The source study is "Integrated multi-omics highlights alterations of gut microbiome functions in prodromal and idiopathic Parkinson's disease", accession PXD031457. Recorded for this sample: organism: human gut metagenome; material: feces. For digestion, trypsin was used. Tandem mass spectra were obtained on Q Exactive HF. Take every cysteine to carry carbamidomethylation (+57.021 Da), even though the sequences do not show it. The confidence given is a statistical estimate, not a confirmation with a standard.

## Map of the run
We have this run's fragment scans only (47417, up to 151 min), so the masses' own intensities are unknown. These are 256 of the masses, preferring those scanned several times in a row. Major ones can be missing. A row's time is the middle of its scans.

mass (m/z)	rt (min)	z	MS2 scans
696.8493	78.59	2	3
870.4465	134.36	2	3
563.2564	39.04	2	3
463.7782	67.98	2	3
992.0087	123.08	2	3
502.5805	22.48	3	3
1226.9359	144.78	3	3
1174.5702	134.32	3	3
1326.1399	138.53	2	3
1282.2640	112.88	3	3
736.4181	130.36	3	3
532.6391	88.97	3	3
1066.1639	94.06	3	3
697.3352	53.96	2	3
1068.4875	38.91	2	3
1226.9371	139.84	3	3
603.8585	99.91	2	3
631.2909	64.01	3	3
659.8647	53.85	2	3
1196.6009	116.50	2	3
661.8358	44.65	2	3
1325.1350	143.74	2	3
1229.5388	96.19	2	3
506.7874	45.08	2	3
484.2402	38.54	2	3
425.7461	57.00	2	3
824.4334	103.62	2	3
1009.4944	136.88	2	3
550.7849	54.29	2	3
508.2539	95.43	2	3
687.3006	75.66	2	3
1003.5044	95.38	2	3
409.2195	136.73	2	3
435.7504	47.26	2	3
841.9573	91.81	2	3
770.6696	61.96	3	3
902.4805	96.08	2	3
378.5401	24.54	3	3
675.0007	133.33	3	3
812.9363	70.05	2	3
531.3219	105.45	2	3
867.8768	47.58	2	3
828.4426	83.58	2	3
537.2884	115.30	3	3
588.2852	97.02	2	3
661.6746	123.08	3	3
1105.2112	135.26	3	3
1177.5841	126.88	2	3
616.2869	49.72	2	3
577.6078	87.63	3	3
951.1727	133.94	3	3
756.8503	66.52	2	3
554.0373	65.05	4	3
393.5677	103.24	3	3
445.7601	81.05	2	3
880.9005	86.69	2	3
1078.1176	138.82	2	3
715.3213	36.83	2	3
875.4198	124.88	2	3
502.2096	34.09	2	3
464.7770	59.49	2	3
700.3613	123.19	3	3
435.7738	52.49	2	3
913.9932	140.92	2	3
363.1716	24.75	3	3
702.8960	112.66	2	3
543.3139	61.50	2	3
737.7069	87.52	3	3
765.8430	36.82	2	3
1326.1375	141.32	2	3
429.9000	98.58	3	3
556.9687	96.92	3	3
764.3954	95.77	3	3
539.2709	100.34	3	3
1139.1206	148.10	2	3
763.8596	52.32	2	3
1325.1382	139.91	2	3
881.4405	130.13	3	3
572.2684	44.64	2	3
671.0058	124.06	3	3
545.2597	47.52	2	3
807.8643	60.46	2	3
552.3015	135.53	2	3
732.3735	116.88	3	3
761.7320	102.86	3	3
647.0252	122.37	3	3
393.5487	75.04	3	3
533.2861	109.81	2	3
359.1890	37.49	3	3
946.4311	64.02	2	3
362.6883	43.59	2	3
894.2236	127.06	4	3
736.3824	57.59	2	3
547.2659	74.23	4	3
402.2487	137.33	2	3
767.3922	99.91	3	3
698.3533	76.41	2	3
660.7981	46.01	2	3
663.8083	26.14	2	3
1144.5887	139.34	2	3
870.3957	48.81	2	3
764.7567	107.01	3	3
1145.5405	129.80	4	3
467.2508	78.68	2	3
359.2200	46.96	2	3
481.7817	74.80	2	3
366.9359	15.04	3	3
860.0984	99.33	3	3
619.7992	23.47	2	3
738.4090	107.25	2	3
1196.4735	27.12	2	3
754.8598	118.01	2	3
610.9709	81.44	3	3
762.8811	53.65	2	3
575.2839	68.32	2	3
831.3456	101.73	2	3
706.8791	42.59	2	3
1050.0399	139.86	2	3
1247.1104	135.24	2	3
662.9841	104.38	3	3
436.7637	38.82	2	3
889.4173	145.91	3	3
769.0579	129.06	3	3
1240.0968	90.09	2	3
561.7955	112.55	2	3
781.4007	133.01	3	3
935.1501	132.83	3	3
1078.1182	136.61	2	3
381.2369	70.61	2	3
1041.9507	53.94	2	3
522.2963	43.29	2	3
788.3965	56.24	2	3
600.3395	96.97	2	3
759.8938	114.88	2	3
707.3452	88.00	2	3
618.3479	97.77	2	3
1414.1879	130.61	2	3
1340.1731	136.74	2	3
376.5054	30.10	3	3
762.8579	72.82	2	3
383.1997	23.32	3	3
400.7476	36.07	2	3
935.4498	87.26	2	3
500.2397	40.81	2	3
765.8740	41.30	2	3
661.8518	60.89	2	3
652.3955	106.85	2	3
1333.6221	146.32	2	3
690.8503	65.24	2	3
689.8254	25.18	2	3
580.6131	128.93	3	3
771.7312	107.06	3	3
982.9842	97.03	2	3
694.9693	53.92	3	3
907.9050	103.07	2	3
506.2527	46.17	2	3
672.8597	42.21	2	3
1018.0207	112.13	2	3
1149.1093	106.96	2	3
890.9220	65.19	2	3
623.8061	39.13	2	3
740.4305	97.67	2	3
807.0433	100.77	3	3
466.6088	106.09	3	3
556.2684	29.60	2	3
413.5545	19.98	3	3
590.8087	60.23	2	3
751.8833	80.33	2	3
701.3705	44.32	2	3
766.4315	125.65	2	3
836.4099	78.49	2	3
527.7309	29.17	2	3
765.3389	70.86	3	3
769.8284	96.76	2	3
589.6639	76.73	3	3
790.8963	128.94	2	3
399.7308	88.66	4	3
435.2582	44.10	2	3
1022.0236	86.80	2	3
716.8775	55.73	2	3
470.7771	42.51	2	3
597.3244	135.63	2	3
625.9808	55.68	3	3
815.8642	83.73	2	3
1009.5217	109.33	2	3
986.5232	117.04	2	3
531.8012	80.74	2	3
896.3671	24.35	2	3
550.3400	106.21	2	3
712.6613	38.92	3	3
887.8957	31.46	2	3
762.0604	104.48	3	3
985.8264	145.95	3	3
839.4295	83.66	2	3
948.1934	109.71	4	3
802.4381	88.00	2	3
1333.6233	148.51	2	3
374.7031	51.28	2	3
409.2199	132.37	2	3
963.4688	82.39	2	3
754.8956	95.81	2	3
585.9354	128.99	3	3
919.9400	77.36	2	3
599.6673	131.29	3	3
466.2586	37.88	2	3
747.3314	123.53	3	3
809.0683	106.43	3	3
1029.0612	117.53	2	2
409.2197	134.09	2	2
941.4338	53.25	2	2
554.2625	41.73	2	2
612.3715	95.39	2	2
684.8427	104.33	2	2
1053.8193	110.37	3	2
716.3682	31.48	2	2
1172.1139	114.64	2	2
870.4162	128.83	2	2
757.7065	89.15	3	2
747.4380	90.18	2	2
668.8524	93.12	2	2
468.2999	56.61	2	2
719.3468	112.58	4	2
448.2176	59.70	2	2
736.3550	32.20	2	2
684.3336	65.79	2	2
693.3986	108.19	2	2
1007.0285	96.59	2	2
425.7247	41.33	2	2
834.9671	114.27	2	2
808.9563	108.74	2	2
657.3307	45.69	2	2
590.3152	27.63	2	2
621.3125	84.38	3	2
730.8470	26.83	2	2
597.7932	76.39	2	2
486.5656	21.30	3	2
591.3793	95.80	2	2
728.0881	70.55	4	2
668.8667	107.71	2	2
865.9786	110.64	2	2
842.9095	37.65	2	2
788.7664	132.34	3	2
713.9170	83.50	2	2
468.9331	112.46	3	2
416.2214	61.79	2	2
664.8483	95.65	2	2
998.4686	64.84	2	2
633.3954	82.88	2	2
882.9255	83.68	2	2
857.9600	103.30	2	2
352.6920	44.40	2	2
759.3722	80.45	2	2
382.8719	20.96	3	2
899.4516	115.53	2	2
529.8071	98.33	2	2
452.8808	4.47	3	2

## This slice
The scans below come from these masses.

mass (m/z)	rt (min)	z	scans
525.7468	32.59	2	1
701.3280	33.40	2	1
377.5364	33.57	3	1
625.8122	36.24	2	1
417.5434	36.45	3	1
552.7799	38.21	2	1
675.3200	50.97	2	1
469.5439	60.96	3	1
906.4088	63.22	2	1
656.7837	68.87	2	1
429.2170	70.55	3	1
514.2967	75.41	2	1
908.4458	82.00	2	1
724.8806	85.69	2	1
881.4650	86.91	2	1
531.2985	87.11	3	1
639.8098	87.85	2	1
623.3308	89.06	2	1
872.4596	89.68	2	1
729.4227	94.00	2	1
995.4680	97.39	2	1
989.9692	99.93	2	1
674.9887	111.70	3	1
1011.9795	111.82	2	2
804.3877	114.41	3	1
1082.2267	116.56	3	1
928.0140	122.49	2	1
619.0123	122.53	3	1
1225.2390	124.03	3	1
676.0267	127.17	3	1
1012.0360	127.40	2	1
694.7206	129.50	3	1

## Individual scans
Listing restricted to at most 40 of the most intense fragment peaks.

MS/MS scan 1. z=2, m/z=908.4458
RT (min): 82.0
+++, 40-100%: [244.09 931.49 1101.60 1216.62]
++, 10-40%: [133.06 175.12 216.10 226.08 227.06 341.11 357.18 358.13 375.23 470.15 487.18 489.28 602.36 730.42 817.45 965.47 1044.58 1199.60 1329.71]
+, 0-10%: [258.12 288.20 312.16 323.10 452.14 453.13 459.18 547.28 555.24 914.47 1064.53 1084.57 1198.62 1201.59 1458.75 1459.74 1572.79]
Ranking: {"DQNEIDGLNSQINSLR": "99%"}
Labelled peaks: 175.12 [y1], 216.10 [a2], 226.08 [b2-H2O], 227.06 [b2-NH3], 244.09 [b2], 288.20 [y2], 341.11 [b3-NH3], 357.18 [int(NEI)], 358.13 [b3], 375.23 [y3], 459.18 [a4], 470.15 [b4-NH3], 487.18 [b4], 489.28 [y4], 602.36 [y5], 730.42 [y6], 817.45 [y7], 914.47 [y8-NH3], 931.49 [y8], 1044.58 [y9], 1084.57 [y10-NH3], 1101.60 [y10], 1198.62 [y11-H2O], 1199.60 [y11-NH3], 1216.62 [y11], 1329.71 [y12], 1458.75 [y13], 1572.79 [y14]

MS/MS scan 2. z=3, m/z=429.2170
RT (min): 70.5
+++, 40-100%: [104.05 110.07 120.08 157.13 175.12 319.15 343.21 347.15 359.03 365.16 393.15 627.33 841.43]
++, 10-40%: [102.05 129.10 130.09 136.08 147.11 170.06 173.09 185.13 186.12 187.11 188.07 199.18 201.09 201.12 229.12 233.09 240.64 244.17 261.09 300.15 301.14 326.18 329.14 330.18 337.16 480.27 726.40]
Ranking: {"MEAIDVFHPAR": "99%"}
Labelled peaks: 102.05 [Imm-E], 104.05 [Imm-M], 110.07 [Imm-H], 120.08 [Imm-F], 157.13 [int(AI-CO)], 173.09 [int(EA-CO)], 175.12 [y1], 185.13 [int(AI)], 201.09 [int(EA)], 201.12 [int(ID-CO)], 229.12 [int(ID)], 233.09 [a2], 240.64 [y4 2+], 261.09 [b2], 300.15 [int(AID)], 326.18 [y3-NH3], 343.21 [y3], 480.27 [y4], 627.33 [y5], 726.40 [y6], 841.43 [y7]

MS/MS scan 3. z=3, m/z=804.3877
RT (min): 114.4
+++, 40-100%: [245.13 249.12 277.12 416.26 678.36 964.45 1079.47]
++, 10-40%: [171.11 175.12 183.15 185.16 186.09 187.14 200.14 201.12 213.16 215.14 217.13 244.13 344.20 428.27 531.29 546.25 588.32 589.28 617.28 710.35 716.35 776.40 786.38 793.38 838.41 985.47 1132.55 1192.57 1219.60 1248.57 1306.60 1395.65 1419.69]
Ranking: {"FEAFNFHVINIDGNDFDQIR": "99%"}
Labelled peaks: 175.12 [y1], 185.16 [int(VI-CO)], 213.16 [int(VI)], 249.12 [a2], 277.12 [b2], 416.26 [y3], 531.29 [y4], 546.25 [int(FNFH)], 678.36 [y5], 710.35 [y12 2+], 793.38 [y6], 964.45 [y8], 1079.47 [y9], 1132.55 [y19 2+], 1192.57 [y10], 1219.60 [b10], 1306.60 [y11], 1419.69 [y12]

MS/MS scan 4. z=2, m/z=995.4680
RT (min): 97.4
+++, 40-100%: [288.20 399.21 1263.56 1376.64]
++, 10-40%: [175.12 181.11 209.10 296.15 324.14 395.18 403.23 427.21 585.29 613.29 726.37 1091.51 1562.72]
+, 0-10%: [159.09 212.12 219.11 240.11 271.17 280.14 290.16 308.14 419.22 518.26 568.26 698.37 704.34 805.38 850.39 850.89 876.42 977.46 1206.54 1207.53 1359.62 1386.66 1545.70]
Ranking: {"FAAHWLGDNTATWDDLR isolated at M+1": "99%"}
Labelled peaks: 159.09 [Imm-W], 175.12 [y1], 181.11 [int(AH-CO)], 209.10 [int(AH)], 219.11 [b2], 271.17 [y2-NH3], 280.14 [int(AAH)], 288.20 [y2], 296.15 [int(HW-CO)], 324.14 [int(HW)], 395.18 [int(AHW)], 399.21 [a4], 403.23 [y3], 427.21 [b4], 518.26 [y4], 585.29 [a5], 613.29 [b5], 698.37 [a6], 704.34 [y5], 726.37 [b6], 805.38 [y6], 850.39 [y14 2+], 850.89 [y14 2+ M+1], 876.42 [y7], 977.46 [y8], 1091.51 [y9], 1206.54 [y10], 1263.56 [y11], 1359.62 [y12-NH3], 1376.64 [y12], 1545.70 [y13-NH3], 1562.72 [y13]

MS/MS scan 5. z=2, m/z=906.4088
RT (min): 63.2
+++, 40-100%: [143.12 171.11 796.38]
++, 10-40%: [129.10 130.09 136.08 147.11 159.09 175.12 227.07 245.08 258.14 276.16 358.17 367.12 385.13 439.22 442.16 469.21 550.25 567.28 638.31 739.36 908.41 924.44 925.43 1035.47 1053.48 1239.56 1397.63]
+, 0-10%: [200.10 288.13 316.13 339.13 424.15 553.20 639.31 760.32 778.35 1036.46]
Ranking: {"GIEDGTWEQGTAQYEK": "99%"}
Labelled peaks: 129.10 [y1-H2O], 130.09 [y1-NH3], 136.08 [Imm-Y], 143.12 [a2], 147.11 [y1], 159.09 [Imm-W], 171.11 [b2], 200.10 [int(AQ)], 227.07 [int(ED-H2O)], 245.08 [int(ED)], 258.14 [y2-H2O], 276.16 [y2], 288.13 [int(TW)], 358.17 [int(QGTA)], 439.22 [y3], 550.25 [y4-NH3], 567.28 [y4], 638.31 [y5], 739.36 [y6], 796.38 [y7], 924.44 [y8], 1035.47 [y9-H2O], 1036.46 [y9-NH3], 1053.48 [y9], 1239.56 [y10], 1397.63 [y12]

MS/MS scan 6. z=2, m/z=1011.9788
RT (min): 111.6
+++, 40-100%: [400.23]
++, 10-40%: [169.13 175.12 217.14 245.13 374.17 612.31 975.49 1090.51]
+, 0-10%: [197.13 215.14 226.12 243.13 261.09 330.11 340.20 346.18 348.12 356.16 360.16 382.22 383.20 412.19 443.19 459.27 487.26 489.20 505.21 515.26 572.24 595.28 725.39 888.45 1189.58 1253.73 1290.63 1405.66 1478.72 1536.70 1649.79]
Ranking: {"IMELMDTVDSYIPDPQR": "99%"}
Labelled peaks: 175.12 [y1], 215.14 [int(EL-CO)], 217.14 [a2], 226.12 [int(PQ)], 243.13 [int(EL)], 245.13 [b2], 261.09 [int(ME)], 330.11 [int(MDT-H2O)], 346.18 [a3], 348.12 [int(MDT)], 356.16 [b3-H2O], 360.16 [int(LMD)], 374.17 [b3], 382.22 [y3-H2O], 383.20 [y3-NH3], 400.23 [y3], 459.27 [a4], 487.26 [b4], 489.20 [int(ELMD)], 505.21 [int(MELM)], 515.26 [y4], 595.28 [y5-NH3], 612.31 [y5], 725.39 [y6], 888.45 [y7], 975.49 [y8], 1090.51 [y9], 1189.58 [y10], 1290.63 [y11], 1405.66 [y12], 1536.70 [y13], 1649.79 [y14]

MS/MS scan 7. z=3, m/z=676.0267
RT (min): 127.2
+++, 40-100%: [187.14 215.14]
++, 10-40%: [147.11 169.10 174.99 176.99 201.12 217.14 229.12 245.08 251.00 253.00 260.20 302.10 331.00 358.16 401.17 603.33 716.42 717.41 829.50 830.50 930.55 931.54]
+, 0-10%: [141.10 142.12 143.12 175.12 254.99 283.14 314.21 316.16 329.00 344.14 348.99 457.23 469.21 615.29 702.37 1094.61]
Ranking: {"TIVGEDPAFYTLLDEVLK isolated at M+3": "99%"}
Labelled peaks: 141.10 [int(PA-CO)], 147.11 [y1], 169.10 [int(PA)], 187.14 [a2], 201.12 [int(LD-CO)], 215.14 [b2], 229.12 [int(LD)], 245.08 [int(ED)], 260.20 [y2], 302.10 [int(GED)], 314.21 [b3], 316.16 [int(PAF)], 344.14 [int(DEV)], 358.16 [int(LDE)], 401.17 [int(VGED)], 457.23 [int(LDEV)], 603.33 [y5], 615.29 [b6], 716.42 [y6], 829.50 [y7], 830.50 [y7 M+1], 930.55 [y8]

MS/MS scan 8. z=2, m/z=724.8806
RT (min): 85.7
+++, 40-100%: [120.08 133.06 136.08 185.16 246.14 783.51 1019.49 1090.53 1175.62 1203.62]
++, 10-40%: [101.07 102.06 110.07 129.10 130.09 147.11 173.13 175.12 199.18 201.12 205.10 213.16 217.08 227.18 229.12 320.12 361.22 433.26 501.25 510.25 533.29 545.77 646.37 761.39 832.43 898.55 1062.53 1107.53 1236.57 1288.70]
Ranking: {"LYRPWSSEALLN": "90%"}
Labelled peaks: 102.06 [Imm-E], 133.06 [y1], 136.08 [Imm-Y], 229.12 [y2-NH3], 246.14 [y2], 433.26 [b3], 501.25 [b8-H2O 2+], 510.25 [b8 2+], 545.77 [b9 2+], 1019.49 [b8], 1062.53 [a9], 1090.53 [b9], 1175.62 [a10], 1203.62 [b10]

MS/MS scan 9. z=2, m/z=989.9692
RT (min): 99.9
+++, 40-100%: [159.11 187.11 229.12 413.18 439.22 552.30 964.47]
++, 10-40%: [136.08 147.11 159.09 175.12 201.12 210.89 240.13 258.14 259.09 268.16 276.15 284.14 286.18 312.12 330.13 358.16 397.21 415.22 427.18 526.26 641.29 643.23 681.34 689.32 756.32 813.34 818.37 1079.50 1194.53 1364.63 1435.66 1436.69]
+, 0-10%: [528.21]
Ranking: unknown

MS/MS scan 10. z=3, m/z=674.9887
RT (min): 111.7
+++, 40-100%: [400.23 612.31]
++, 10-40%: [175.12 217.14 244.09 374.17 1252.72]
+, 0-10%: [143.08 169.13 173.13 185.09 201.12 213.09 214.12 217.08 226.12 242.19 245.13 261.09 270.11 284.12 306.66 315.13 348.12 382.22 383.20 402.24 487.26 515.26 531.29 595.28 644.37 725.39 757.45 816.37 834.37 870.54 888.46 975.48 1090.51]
Same neutral mass as scan 6, at another charge and at about the same time. The peaks in common include scan 6's y1, y3, y4, y5, y6, y7, y8 and y9.
Ranking: {"IMELMDTVDSYIPDPQR": "99%"}
Labelled peaks: 173.13 [int(TV-CO)], 175.12 [y1], 185.09 [int(PD-CO)], 201.12 [int(TV)], 213.09 [int(PD)], 217.08 [int(DT)], 217.14 [a2], 226.12 [int(PQ)], 245.13 [b2], 261.09 [int(ME)], 306.66 [y5 2+], 348.12 [int(MDT)], 374.17 [b3], 382.22 [y3-H2O], 383.20 [y3-NH3], 400.23 [y3], 487.26 [b4], 515.26 [y4], 595.28 [y5-NH3], 612.31 [y5], 725.39 [y6], 816.37 [b7-H2O], 834.37 [b7], 888.46 [y7], 975.48 [y8], 1090.51 [y9]
Probably mixed in: AGDAAAALKPGEVLLLENLR [z=3] - 244.09 [b3], 315.13 [b4], 402.24 [y3], 531.29 [y4], 644.37 [y5], 757.45 [y6], 870.54 [y7], 1252.72 [y11]

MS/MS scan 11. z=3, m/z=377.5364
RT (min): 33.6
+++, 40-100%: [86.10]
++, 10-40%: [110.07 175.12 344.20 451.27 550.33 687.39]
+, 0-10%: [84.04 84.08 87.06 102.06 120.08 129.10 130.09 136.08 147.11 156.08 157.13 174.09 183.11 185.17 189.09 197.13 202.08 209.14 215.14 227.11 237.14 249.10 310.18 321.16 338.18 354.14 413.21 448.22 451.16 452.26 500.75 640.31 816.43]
Ranking: {"INSEHVIYR": "99%"}
Labelled peaks: 84.04 [Imm-E-H2O], 86.10 [Imm-L/I], 87.06 [Imm-N], 102.06 [Imm-E], 110.07 [Imm-H], 136.08 [Imm-Y], 174.09 [int(NS-CO)], 175.12 [y1], 202.08 [int(NS)], 209.14 [int(HV-CO)], 237.14 [int(HV)], 321.16 [y2-NH3], 338.18 [y2], 344.20 [y5 2+], 354.14 [int(SEH)], 451.27 [y3], 500.75 [y8-NH3 2+], 550.33 [y4], 687.39 [y5], 816.43 [y6]

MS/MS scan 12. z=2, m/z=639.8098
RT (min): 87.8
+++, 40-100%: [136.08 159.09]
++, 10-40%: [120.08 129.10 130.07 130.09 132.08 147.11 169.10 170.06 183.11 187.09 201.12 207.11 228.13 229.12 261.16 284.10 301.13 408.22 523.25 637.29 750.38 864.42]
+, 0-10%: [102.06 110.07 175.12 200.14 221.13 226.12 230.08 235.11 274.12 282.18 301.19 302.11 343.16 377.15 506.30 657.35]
Ranking: {"LDWNINDFNK": "99%"}
Labelled peaks: 120.08 [Imm-F], 129.10 [y1-H2O], 130.09 [y1-NH3], 147.11 [y1], 159.09 [Imm-W], 200.14 [int(NI-CO)], 201.12 [a2], 228.13 [int(NI)], 229.12 [b2], 230.08 [int(ND)], 261.16 [y2], 274.12 [int(DW-CO)], 301.13 [int(WN)], 302.11 [int(DW)], 343.16 [int(IND)], 377.15 [int(NDF)], 408.22 [y3], 523.25 [y4], 637.29 [y5], 750.38 [y6], 864.42 [y7]

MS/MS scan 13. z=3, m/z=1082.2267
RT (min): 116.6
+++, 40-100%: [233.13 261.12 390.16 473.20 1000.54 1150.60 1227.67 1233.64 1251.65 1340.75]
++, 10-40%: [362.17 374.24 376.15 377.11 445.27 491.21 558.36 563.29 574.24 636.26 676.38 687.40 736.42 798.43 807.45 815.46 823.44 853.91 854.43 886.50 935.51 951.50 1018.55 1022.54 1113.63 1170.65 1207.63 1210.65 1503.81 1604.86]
Ranking: {"SGAPLHLFQAQTPYETYLGGLNAQELANLK": "99%"}
Labelled peaks: 233.13 [int(PY-CO)], 261.12 [int(PY)], 362.17 [int(TPY)], 374.24 [y3], 390.16 [int(PYE)], 445.27 [y4], 491.21 [int(TPYE)], 558.36 [y5], 563.29 [b6], 676.38 [b7], 687.40 [y6], 736.42 [int(PLHLFQ)], 798.43 [y7-NH3], 815.46 [y7], 823.44 [b8], 886.50 [y8], 951.50 [b9], 1000.54 [y9], 1022.54 [b10], 1113.63 [y10], 1150.60 [b11], 1170.65 [y11], 1227.67 [y12], 1233.64 [b12-H2O], 1251.65 [b12], 1340.75 [y13], 1503.81 [y14], 1604.86 [y15]

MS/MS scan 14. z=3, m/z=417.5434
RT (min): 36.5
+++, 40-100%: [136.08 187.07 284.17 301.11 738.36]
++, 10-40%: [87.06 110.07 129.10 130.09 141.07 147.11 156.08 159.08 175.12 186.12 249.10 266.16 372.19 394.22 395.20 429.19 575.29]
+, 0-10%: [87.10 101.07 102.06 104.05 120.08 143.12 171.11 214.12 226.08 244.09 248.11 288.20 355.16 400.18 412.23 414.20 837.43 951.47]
Ranking: {"IGENVYYQHK": "99%"}
Labelled peaks: 87.06 [Imm-N], 101.07 [Imm-Q], 102.06 [Imm-E], 110.07 [Imm-H], 129.10 [y1-H2O], 130.09 [y1-NH3], 136.08 [Imm-Y], 143.12 [a2], 147.11 [y1], 159.08 [int(GE-CO)], 171.11 [b2], 186.12 [int(NV-CO)], 187.07 [int(GE)], 214.12 [int(NV)], 226.08 [int(EN-H2O)], 244.09 [int(EN)], 266.16 [y2-H2O], 284.17 [y2], 301.11 [int(GEN)], 394.22 [y3-H2O], 395.20 [y3-NH3], 400.18 [int(GENV)], 412.23 [y3], 414.20 [b4], 429.19 [int(YQH)], 575.29 [y4], 738.36 [y5], 837.43 [y6], 951.47 [y7]

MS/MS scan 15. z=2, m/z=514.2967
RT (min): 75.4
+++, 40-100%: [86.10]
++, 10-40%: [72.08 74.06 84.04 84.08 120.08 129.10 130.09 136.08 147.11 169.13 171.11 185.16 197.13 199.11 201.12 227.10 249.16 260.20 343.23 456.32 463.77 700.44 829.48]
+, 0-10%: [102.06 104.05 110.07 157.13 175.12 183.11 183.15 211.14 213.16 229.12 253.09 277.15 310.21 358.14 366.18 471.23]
Ranking: {"TPEMLPVLK": "99%"}
Labelled peaks: 72.08 [Imm-V], 74.06 [a1], 84.04 [Imm-E-H2O], 84.08 [Imm-K-NH3], 86.10 [Imm-L/I], 102.06 [Imm-E], 104.05 [Imm-M], 129.10 [y1-H2O], 130.09 [y1-NH3], 147.11 [y1], 169.13 [int(PV-CO)], 171.11 [a2], 183.15 [int(LP-CO)], 185.16 [int(VL-CO)], 197.13 [int(PV)], 199.11 [b2], 211.14 [int(LP)], 213.16 [int(VL)], 227.10 [int(PE)], 260.20 [y2], 310.21 [int(LPV)], 358.14 [int(PEM)], 456.32 [y4], 463.77 [y8 2+], 471.23 [int(PEML)], 700.44 [y6], 829.48 [y7]

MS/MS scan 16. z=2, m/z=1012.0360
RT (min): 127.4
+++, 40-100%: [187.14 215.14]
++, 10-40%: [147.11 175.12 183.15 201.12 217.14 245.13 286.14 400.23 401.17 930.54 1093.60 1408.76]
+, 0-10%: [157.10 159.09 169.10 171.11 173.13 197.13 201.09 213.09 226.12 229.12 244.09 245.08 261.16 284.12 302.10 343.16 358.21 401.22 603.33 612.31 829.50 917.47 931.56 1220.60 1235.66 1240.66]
Ranking: {"TIVGEDPAFYTLLDEVLK": "90%"}
Labelled peaks: 147.11 [y1], 157.10 [int(VG)], 169.10 [int(PA)], 187.14 [a2], 197.13 [b2-H2O], 201.12 [int(LD-CO)], 213.09 [int(DP)], 215.14 [b2], 229.12 [int(LD)], 245.08 [int(ED)], 284.12 [int(DPA)], 286.14 [int(VGE)], 302.10 [int(GED)], 401.17 [int(VGED)], 603.33 [y5], 829.50 [y7], 930.54 [y8], 1093.60 [y9], 1240.66 [y10], 1408.76 [y12]

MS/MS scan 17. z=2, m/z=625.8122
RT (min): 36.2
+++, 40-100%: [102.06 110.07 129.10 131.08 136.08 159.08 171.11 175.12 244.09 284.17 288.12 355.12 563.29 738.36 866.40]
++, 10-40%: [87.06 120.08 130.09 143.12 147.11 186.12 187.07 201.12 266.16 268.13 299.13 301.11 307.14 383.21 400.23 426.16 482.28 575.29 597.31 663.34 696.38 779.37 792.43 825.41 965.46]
The same neutral mass as scan 14, at another charge and at about the same time. The peaks in common include that scan's b2, y1, y2, y4 and y5.
Ranking: {"IGENVYYQHK": "99%"}
Labelled peaks: 87.06 [Imm-N], 102.06 [Imm-E], 110.07 [Imm-H], 129.10 [y1-H2O], 130.09 [y1-NH3], 136.08 [Imm-Y], 143.12 [a2], 147.11 [y1], 171.11 [b2], 266.16 [y2-H2O], 284.17 [y2], 301.11 [int(GEN)], 575.29 [y4], 738.36 [y5]

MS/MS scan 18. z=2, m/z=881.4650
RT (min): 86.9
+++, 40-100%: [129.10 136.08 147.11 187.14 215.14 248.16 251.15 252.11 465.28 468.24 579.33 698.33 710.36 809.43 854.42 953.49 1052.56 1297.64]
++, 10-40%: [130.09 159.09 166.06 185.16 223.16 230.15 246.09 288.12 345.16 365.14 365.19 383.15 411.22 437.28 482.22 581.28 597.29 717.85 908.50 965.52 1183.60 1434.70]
Ranking: {"TLIHNMVVGVTEGYTK": "99%"}
Labelled peaks: 129.10 [y1-H2O], 130.09 [y1-NH3], 136.08 [Imm-Y], 147.11 [y1], 187.14 [a2], 215.14 [b2], 223.16 [int(IH-CO)], 230.15 [y2-H2O], 246.09 [int(NM)], 248.16 [y2], 251.15 [int(IH)], 252.11 [int(HN)], 288.12 [int(TEG)], 345.16 [int(NMV)], 365.19 [int(IHN)], 383.15 [int(HNM)], 411.22 [y3], 437.28 [a4], 465.28 [b4], 468.24 [y4], 482.22 [int(HNMV)], 597.29 [y5], 698.33 [y6], 710.36 [b6], 717.85 [y13 2+], 809.43 [b7], 854.42 [y8], 908.50 [b8], 953.49 [y9], 965.52 [b9], 1052.56 [y10], 1183.60 [y11], 1297.64 [y12], 1434.70 [y13]

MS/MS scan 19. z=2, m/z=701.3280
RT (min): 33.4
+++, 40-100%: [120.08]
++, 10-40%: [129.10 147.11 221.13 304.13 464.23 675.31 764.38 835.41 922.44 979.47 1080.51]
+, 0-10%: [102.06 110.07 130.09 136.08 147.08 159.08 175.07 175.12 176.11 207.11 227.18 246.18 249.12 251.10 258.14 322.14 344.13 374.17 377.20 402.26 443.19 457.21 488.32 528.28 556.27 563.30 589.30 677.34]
Ranking: {"SSFTGSASNVSTEK": "99%"}
Labelled peaks: 102.06 [Imm-E], 120.08 [Imm-F], 129.10 [y1-H2O], 130.09 [y1-NH3], 147.08 [a2], 147.11 [y1], 159.08 [int(TG)], 175.07 [b2], 221.13 [int(FT-CO)], 249.12 [int(FT)], 258.14 [y2-H2O], 304.13 [b3-H2O], 322.14 [b3], 377.20 [y3], 464.23 [y4], 563.30 [y5], 677.34 [y6], 764.38 [y7], 835.41 [y8], 922.44 [y9], 979.47 [y10], 1080.51 [y11]

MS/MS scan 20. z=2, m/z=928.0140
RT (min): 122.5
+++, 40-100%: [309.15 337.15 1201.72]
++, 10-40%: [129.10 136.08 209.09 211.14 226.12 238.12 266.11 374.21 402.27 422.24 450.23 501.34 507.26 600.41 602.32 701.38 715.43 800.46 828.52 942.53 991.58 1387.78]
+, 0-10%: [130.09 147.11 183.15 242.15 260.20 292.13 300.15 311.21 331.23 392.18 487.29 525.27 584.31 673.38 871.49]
Ranking: {"EPGALGEPLYLDVVAALK": "99%"}
Labelled peaks: 129.10 [y1-H2O], 130.09 [y1-NH3], 136.08 [Imm-Y], 147.11 [y1], 183.15 [int(PL-CO)], 209.09 [b2-H2O], 211.14 [int(PL)], 226.12 [int(PGA)], 242.15 [int(GAL)], 260.20 [y2], 266.11 [b3-H2O], 300.15 [int(LGE)], 331.23 [y3], 337.15 [b4-H2O], 374.21 [int(PLY)], 392.18 [int(YLD)], 402.27 [y4], 450.23 [b5-H2O], 487.29 [y9-H2O 2+], 501.34 [y5], 507.26 [b6-H2O], 525.27 [b6], 600.41 [y6], 602.32 [int(PLYLD)], 701.38 [int(PLYLDV)], 715.43 [y7], 828.52 [y8], 991.58 [y9], 1201.72 [y11], 1387.78 [y13]

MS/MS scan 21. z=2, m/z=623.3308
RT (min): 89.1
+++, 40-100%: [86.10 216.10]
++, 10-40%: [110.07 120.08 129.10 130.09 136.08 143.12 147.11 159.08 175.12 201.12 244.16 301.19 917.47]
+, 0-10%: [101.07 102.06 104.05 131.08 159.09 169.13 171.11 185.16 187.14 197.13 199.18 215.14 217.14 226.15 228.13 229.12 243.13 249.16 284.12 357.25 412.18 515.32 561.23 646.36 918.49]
Ranking: {"TGGLGDVMSALPK": "99%"}
Labelled peaks: 86.10 [Imm-L/I], 104.05 [Imm-M], 129.10 [y1-H2O], 130.09 [y1-NH3], 131.08 [a2], 143.12 [int(GL-CO)], 147.11 [y1], 159.08 [b2], 171.11 [int(GL)], 216.10 [b3], 226.15 [y2-H2O], 228.13 [int(GGL)], 244.16 [y2], 357.25 [y3], 515.32 [y5], 646.36 [y6], 917.47 [y9]

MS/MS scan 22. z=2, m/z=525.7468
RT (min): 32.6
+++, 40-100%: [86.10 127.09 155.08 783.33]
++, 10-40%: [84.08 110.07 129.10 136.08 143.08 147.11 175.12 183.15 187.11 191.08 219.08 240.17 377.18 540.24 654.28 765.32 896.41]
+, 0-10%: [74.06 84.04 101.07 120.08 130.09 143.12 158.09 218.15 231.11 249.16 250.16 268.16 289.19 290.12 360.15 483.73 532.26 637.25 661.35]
Ranking: {"GPIENYSDR": "99%"}
Labelled peaks: 84.04 [Imm-E-H2O], 86.10 [Imm-L/I], 127.09 [a2], 136.08 [Imm-Y], 155.08 [b2], 158.09 [y1-NH3], 175.12 [y1], 240.17 [a3], 268.16 [b3], 360.15 [y3-NH3], 377.18 [y3], 540.24 [y4], 637.25 [y5-NH3], 654.28 [y5], 765.32 [y6-H2O], 783.33 [y6], 896.41 [y7]

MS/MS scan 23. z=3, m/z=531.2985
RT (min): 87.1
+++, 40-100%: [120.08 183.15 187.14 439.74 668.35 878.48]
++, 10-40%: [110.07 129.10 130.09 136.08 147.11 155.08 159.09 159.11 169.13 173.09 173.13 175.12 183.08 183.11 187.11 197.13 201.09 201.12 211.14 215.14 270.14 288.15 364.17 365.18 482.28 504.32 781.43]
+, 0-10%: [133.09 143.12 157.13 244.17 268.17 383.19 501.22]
Ranking: {"EALSVTIPLGEGIHR": "90%"}
Labelled peaks: 110.07 [Imm-H], 159.11 [int(SV-CO)], 173.09 [a2], 173.13 [int(LS-CO)], 175.12 [y1], 183.08 [b2-H2O], 183.11 [int(LS-H2O)], 183.15 [int(IP-CO)], 187.11 [int(SV)], 187.14 [int(TI-CO)], 197.13 [int(TI-H2O)], 201.09 [b2], 201.12 [int(LS)], 211.14 [int(IP)], 215.14 [int(TI)], 268.17 [int(PLG)], 270.14 [int(SVT-H2O)], 288.15 [int(SVT)], 383.19 [b4-H2O], 439.74 [y8 2+], 482.28 [y4], 668.35 [y6], 781.43 [y7], 878.48 [y8]

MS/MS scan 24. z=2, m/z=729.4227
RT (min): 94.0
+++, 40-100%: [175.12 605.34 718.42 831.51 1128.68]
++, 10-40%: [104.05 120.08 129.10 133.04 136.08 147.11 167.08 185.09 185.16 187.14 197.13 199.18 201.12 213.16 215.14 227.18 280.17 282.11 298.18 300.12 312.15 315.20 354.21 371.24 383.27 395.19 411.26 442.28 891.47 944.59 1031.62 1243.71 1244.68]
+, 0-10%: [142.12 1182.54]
Ranking: {"LTDPSLIIYAPVR": "99%"}
Labelled peaks: 136.08 [Imm-Y], 167.08 [int(PS-H2O)], 175.12 [y1], 185.09 [int(PS)], 187.14 [a2], 197.13 [b2-H2O], 199.18 [int(LI-CO)], 201.12 [int(SL)], 215.14 [b2], 227.18 [int(LI)], 280.17 [int(PSL-H2O)], 282.11 [int(DPS-H2O)], 298.18 [int(PSL)], 300.12 [int(DPS)], 312.15 [b3-H2O], 354.21 [y3-NH3], 371.24 [y3], 411.26 [int(PSLI)], 442.28 [y4], 605.34 [y5], 718.42 [y6], 831.51 [y7], 944.59 [y8], 1031.62 [y9], 1128.68 [y10], 1243.71 [y11]

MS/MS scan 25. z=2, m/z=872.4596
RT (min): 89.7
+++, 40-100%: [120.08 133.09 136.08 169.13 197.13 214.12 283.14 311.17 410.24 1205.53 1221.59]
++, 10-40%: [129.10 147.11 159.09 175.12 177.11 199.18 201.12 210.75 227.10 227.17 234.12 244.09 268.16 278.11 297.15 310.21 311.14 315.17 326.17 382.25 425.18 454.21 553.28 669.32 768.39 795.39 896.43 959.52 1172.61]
Ranking: {"VNPVIPEVTNQVCFK": "99%"}
Labelled peaks: 120.08 [Imm-F], 129.10 [y1-H2O], 147.11 [y1], 214.12 [b2], 297.15 [int(VTN-H2O)], 310.21 [int(PVI)], 311.17 [b3], 315.17 [int(VTN)], 326.17 [int(PEV)], 382.25 [a4], 410.24 [b4], 454.21 [y3], 553.28 [y4], 669.32 [int(PEVTNQ)], 795.39 [y6], 896.43 [y7], 1221.59 [y10]

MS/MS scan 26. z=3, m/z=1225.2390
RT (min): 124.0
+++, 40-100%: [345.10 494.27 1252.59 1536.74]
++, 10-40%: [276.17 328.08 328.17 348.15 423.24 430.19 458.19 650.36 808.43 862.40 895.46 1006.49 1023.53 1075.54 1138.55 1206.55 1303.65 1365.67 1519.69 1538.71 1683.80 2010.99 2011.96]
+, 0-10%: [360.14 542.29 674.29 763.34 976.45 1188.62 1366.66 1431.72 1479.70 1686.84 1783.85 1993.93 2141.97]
Ranking: {"DNDIPYSWGTAVNVMPMVFGNLNNESGTGVAFTR": "90%"}
Labelled peaks: 276.17 [y2], 328.08 [b3-NH3], 328.17 [int(VMP)], 345.10 [b3], 348.15 [int(PYS)], 360.14 [int(MPM)], 423.24 [y3], 430.19 [a4], 458.19 [b4], 494.27 [y4], 650.36 [y6], 808.43 [y8], 895.46 [y9], 1006.49 [y10-H2O], 1138.55 [y11], 1252.59 [y12], 1365.67 [y13], 1479.70 [y14], 1519.69 [y15-NH3], 1536.74 [y15], 1683.80 [y16], 1993.93 [y19-NH3], 2010.99 [y19], 2141.97 [y20]

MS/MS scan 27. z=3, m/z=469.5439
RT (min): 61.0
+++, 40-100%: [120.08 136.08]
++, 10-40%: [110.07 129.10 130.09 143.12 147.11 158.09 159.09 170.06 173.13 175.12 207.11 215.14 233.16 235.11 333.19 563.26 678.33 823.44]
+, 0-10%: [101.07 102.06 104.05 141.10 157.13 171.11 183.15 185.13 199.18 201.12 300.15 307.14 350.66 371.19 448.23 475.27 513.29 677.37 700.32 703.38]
Ranking: {"IEEMGFHDCLR": "90%"}
Labelled peaks: 102.06 [Imm-E], 104.05 [Imm-M], 110.07 [Imm-H], 120.08 [Imm-F], 158.09 [y1-NH3], 175.12 [y1], 215.14 [a2], 350.66 [y5 2+], 448.23 [y3], 563.26 [y4], 700.32 [y5]

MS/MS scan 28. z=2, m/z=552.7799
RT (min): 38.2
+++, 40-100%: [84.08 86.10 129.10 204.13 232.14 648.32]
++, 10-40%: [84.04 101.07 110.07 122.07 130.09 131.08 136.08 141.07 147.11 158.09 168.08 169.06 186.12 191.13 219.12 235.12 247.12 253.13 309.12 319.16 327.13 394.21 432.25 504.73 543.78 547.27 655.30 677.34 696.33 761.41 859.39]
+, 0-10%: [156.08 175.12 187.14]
Ranking: {"QGGTITDLDGK": "99%"}
Labelled peaks: 84.04 [Imm-Q-NH3], 84.08 [Imm-K-NH3], 86.10 [Imm-L/I], 101.07 [a1], 129.10 [y1-H2O], 130.09 [y1-NH3], 147.11 [y1], 158.09 [a2], 168.08 [b2-H2O], 169.06 [b2-NH3], 186.12 [y2-H2O], 204.13 [y2], 319.16 [y3], 327.13 [b4-NH3], 432.25 [y4], 543.78 [parent-H2O 2+], 547.27 [y5], 648.32 [y6], 655.30 [b7-H2O], 761.41 [y7]

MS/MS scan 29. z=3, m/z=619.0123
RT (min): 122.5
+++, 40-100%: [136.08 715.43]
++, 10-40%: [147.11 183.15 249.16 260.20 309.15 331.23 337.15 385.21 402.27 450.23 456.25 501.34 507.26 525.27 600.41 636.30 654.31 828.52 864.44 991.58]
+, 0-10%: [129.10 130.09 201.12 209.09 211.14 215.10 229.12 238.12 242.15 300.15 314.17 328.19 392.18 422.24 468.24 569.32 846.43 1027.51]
The same neutral mass as scan 20, at another charge and at about the same time. Shared peaks include that scan's y2, y3, y4, y5, y6, y7, y8 and y9.
Ranking: {"EPGALGEPLYLDVVAALK": "99%"}
Labelled peaks: 129.10 [y1-H2O], 130.09 [y1-NH3], 136.08 [Imm-Y], 147.11 [y1], 183.15 [int(PL-CO)], 201.12 [int(LD-CO)], 209.09 [b2-H2O], 211.14 [int(PL)], 215.10 [int(DV)], 229.12 [int(LD)], 242.15 [int(GAL)], 260.20 [y2], 300.15 [int(LGE)], 314.17 [int(DVV)], 328.19 [int(LDV)], 331.23 [y3], 337.15 [b4-H2O], 385.21 [int(DVVA)], 392.18 [int(YLD)], 402.27 [y4], 450.23 [b5-H2O], 468.24 [b5], 501.34 [y5], 507.26 [b6-H2O], 525.27 [b6], 600.41 [y6], 636.30 [b7-H2O], 654.31 [b7], 715.43 [y7], 828.52 [y8], 846.43 [b9-H2O], 864.44 [b9], 991.58 [y9], 1027.51 [b10]

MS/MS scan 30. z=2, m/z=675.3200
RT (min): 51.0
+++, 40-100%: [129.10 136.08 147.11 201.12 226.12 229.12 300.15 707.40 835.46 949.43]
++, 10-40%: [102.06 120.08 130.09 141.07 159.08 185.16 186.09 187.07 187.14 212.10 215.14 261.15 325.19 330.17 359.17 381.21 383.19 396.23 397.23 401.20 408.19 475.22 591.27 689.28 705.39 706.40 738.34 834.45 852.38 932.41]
Ranking: {"ADLTPNFSQDNK": "99%"}
Labelled peaks: 120.08 [Imm-F], 129.10 [y1-H2O], 130.09 [y1-NH3], 147.11 [y1], 159.08 [a2], 187.07 [b2], 261.15 [y2], 300.15 [b3], 330.17 [int(DLT)], 359.17 [int(PNF)], 383.19 [b4-H2O], 401.20 [b4], 475.22 [y8 2+], 591.27 [y5], 738.34 [y6], 852.38 [y7], 932.41 [y8-NH3], 949.43 [y8]

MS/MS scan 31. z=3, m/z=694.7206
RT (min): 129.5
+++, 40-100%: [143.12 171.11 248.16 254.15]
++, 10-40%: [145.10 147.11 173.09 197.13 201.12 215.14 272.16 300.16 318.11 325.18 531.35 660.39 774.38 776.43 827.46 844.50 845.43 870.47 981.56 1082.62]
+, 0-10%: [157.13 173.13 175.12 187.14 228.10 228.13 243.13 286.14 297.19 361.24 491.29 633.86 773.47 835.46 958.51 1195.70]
Ranking: {"GLTASTGLDALTHAIEGLITK": "99%"}
Labelled peaks: 143.12 [a2], 145.10 [int(TA-CO)], 147.11 [y1], 171.11 [b2], 173.09 [int(TA)], 187.14 [int(LT-CO)], 197.13 [int(LT-H2O)], 215.14 [int(LT)], 243.13 [int(IE)], 248.16 [y2], 254.15 [b3-H2O], 272.16 [b3], 286.14 [int(GLD)], 300.16 [int(LDA)], 325.18 [b4-H2O], 361.24 [y3], 491.29 [y9 2+], 531.35 [y5], 633.86 [y12 2+], 660.39 [y6], 773.47 [y7], 776.43 [y15 2+], 844.50 [y8], 870.47 [y17 2+], 981.56 [y9], 1082.62 [y10], 1195.70 [y11]

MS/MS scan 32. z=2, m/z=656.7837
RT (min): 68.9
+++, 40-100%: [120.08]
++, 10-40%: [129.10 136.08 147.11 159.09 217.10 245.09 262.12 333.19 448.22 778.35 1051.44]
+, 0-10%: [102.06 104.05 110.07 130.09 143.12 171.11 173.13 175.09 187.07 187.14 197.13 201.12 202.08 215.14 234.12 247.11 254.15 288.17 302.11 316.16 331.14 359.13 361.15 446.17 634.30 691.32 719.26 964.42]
Ranking: {"FNSGESGWDWK": "99%"}
Labelled peaks: 102.06 [Imm-E], 120.08 [Imm-F], 129.10 [y1-H2O], 130.09 [y1-NH3], 147.11 [y1], 159.09 [Imm-W], 187.07 [int(GE)], 202.08 [int(NS)], 234.12 [a2], 245.09 [b2-NH3], 262.12 [b2], 302.11 [int(WD)], 316.16 [y2-NH3], 331.14 [b3-H2O], 333.19 [y2], 359.13 [int(GWD)], 446.17 [int(SGWD)], 448.22 [y3], 634.30 [y4], 691.32 [y5], 778.35 [y6], 964.42 [y8], 1051.44 [y9]

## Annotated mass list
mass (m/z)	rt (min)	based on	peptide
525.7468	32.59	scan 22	GPIENYSDR
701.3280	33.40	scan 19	SSFTGSASNVSTEK
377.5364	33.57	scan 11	INSEHVIYR
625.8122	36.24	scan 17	IGENVYYQHK
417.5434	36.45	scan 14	IGENVYYQHK
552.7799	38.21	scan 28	QGGTITDLDGK
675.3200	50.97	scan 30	ADLTPNFSQDNK
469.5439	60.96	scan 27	IEEMGFHDCLR
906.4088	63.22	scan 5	GIEDGTWEQGTAQYEK
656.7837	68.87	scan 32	FNSGESGWDWK
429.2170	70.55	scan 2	MEAIDVFHPAR
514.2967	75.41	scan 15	TPEMLPVLK
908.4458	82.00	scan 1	DQNEIDGLNSQINSLR
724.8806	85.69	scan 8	LYRPWSSEALLN
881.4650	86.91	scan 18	TLIHNMVVGVTEGYTK
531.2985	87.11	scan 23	EALSVTIPLGEGIHR
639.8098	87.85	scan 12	LDWNINDFNK
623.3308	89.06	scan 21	TGGLGDVMSALPK
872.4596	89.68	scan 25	VNPVIPEVTNQVCFK
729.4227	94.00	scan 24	LTDPSLIIYAPVR
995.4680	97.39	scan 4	FAAHWLGDNTATWDDLR isolated at M+1
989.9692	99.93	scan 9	no label
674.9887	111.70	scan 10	IMELMDTVDSYIPDPQR
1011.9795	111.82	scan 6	IMELMDTVDSYIPDPQR
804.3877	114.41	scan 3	FEAFNFHVINIDGNDFDQIR
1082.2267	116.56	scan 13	SGAPLHLFQAQTPYETYLGGLNAQELANLK
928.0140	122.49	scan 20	EPGALGEPLYLDVVAALK
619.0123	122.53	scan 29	EPGALGEPLYLDVVAALK
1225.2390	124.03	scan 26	DNDIPYSWGTAVNVMPMVFGNLNNESGTGVAFTR
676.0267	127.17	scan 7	TIVGEDPAFYTLLDEVLK isolated at M+3
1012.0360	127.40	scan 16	TIVGEDPAFYTLLDEVLK
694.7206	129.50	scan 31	GLTASTGLDALTHAIEGLITK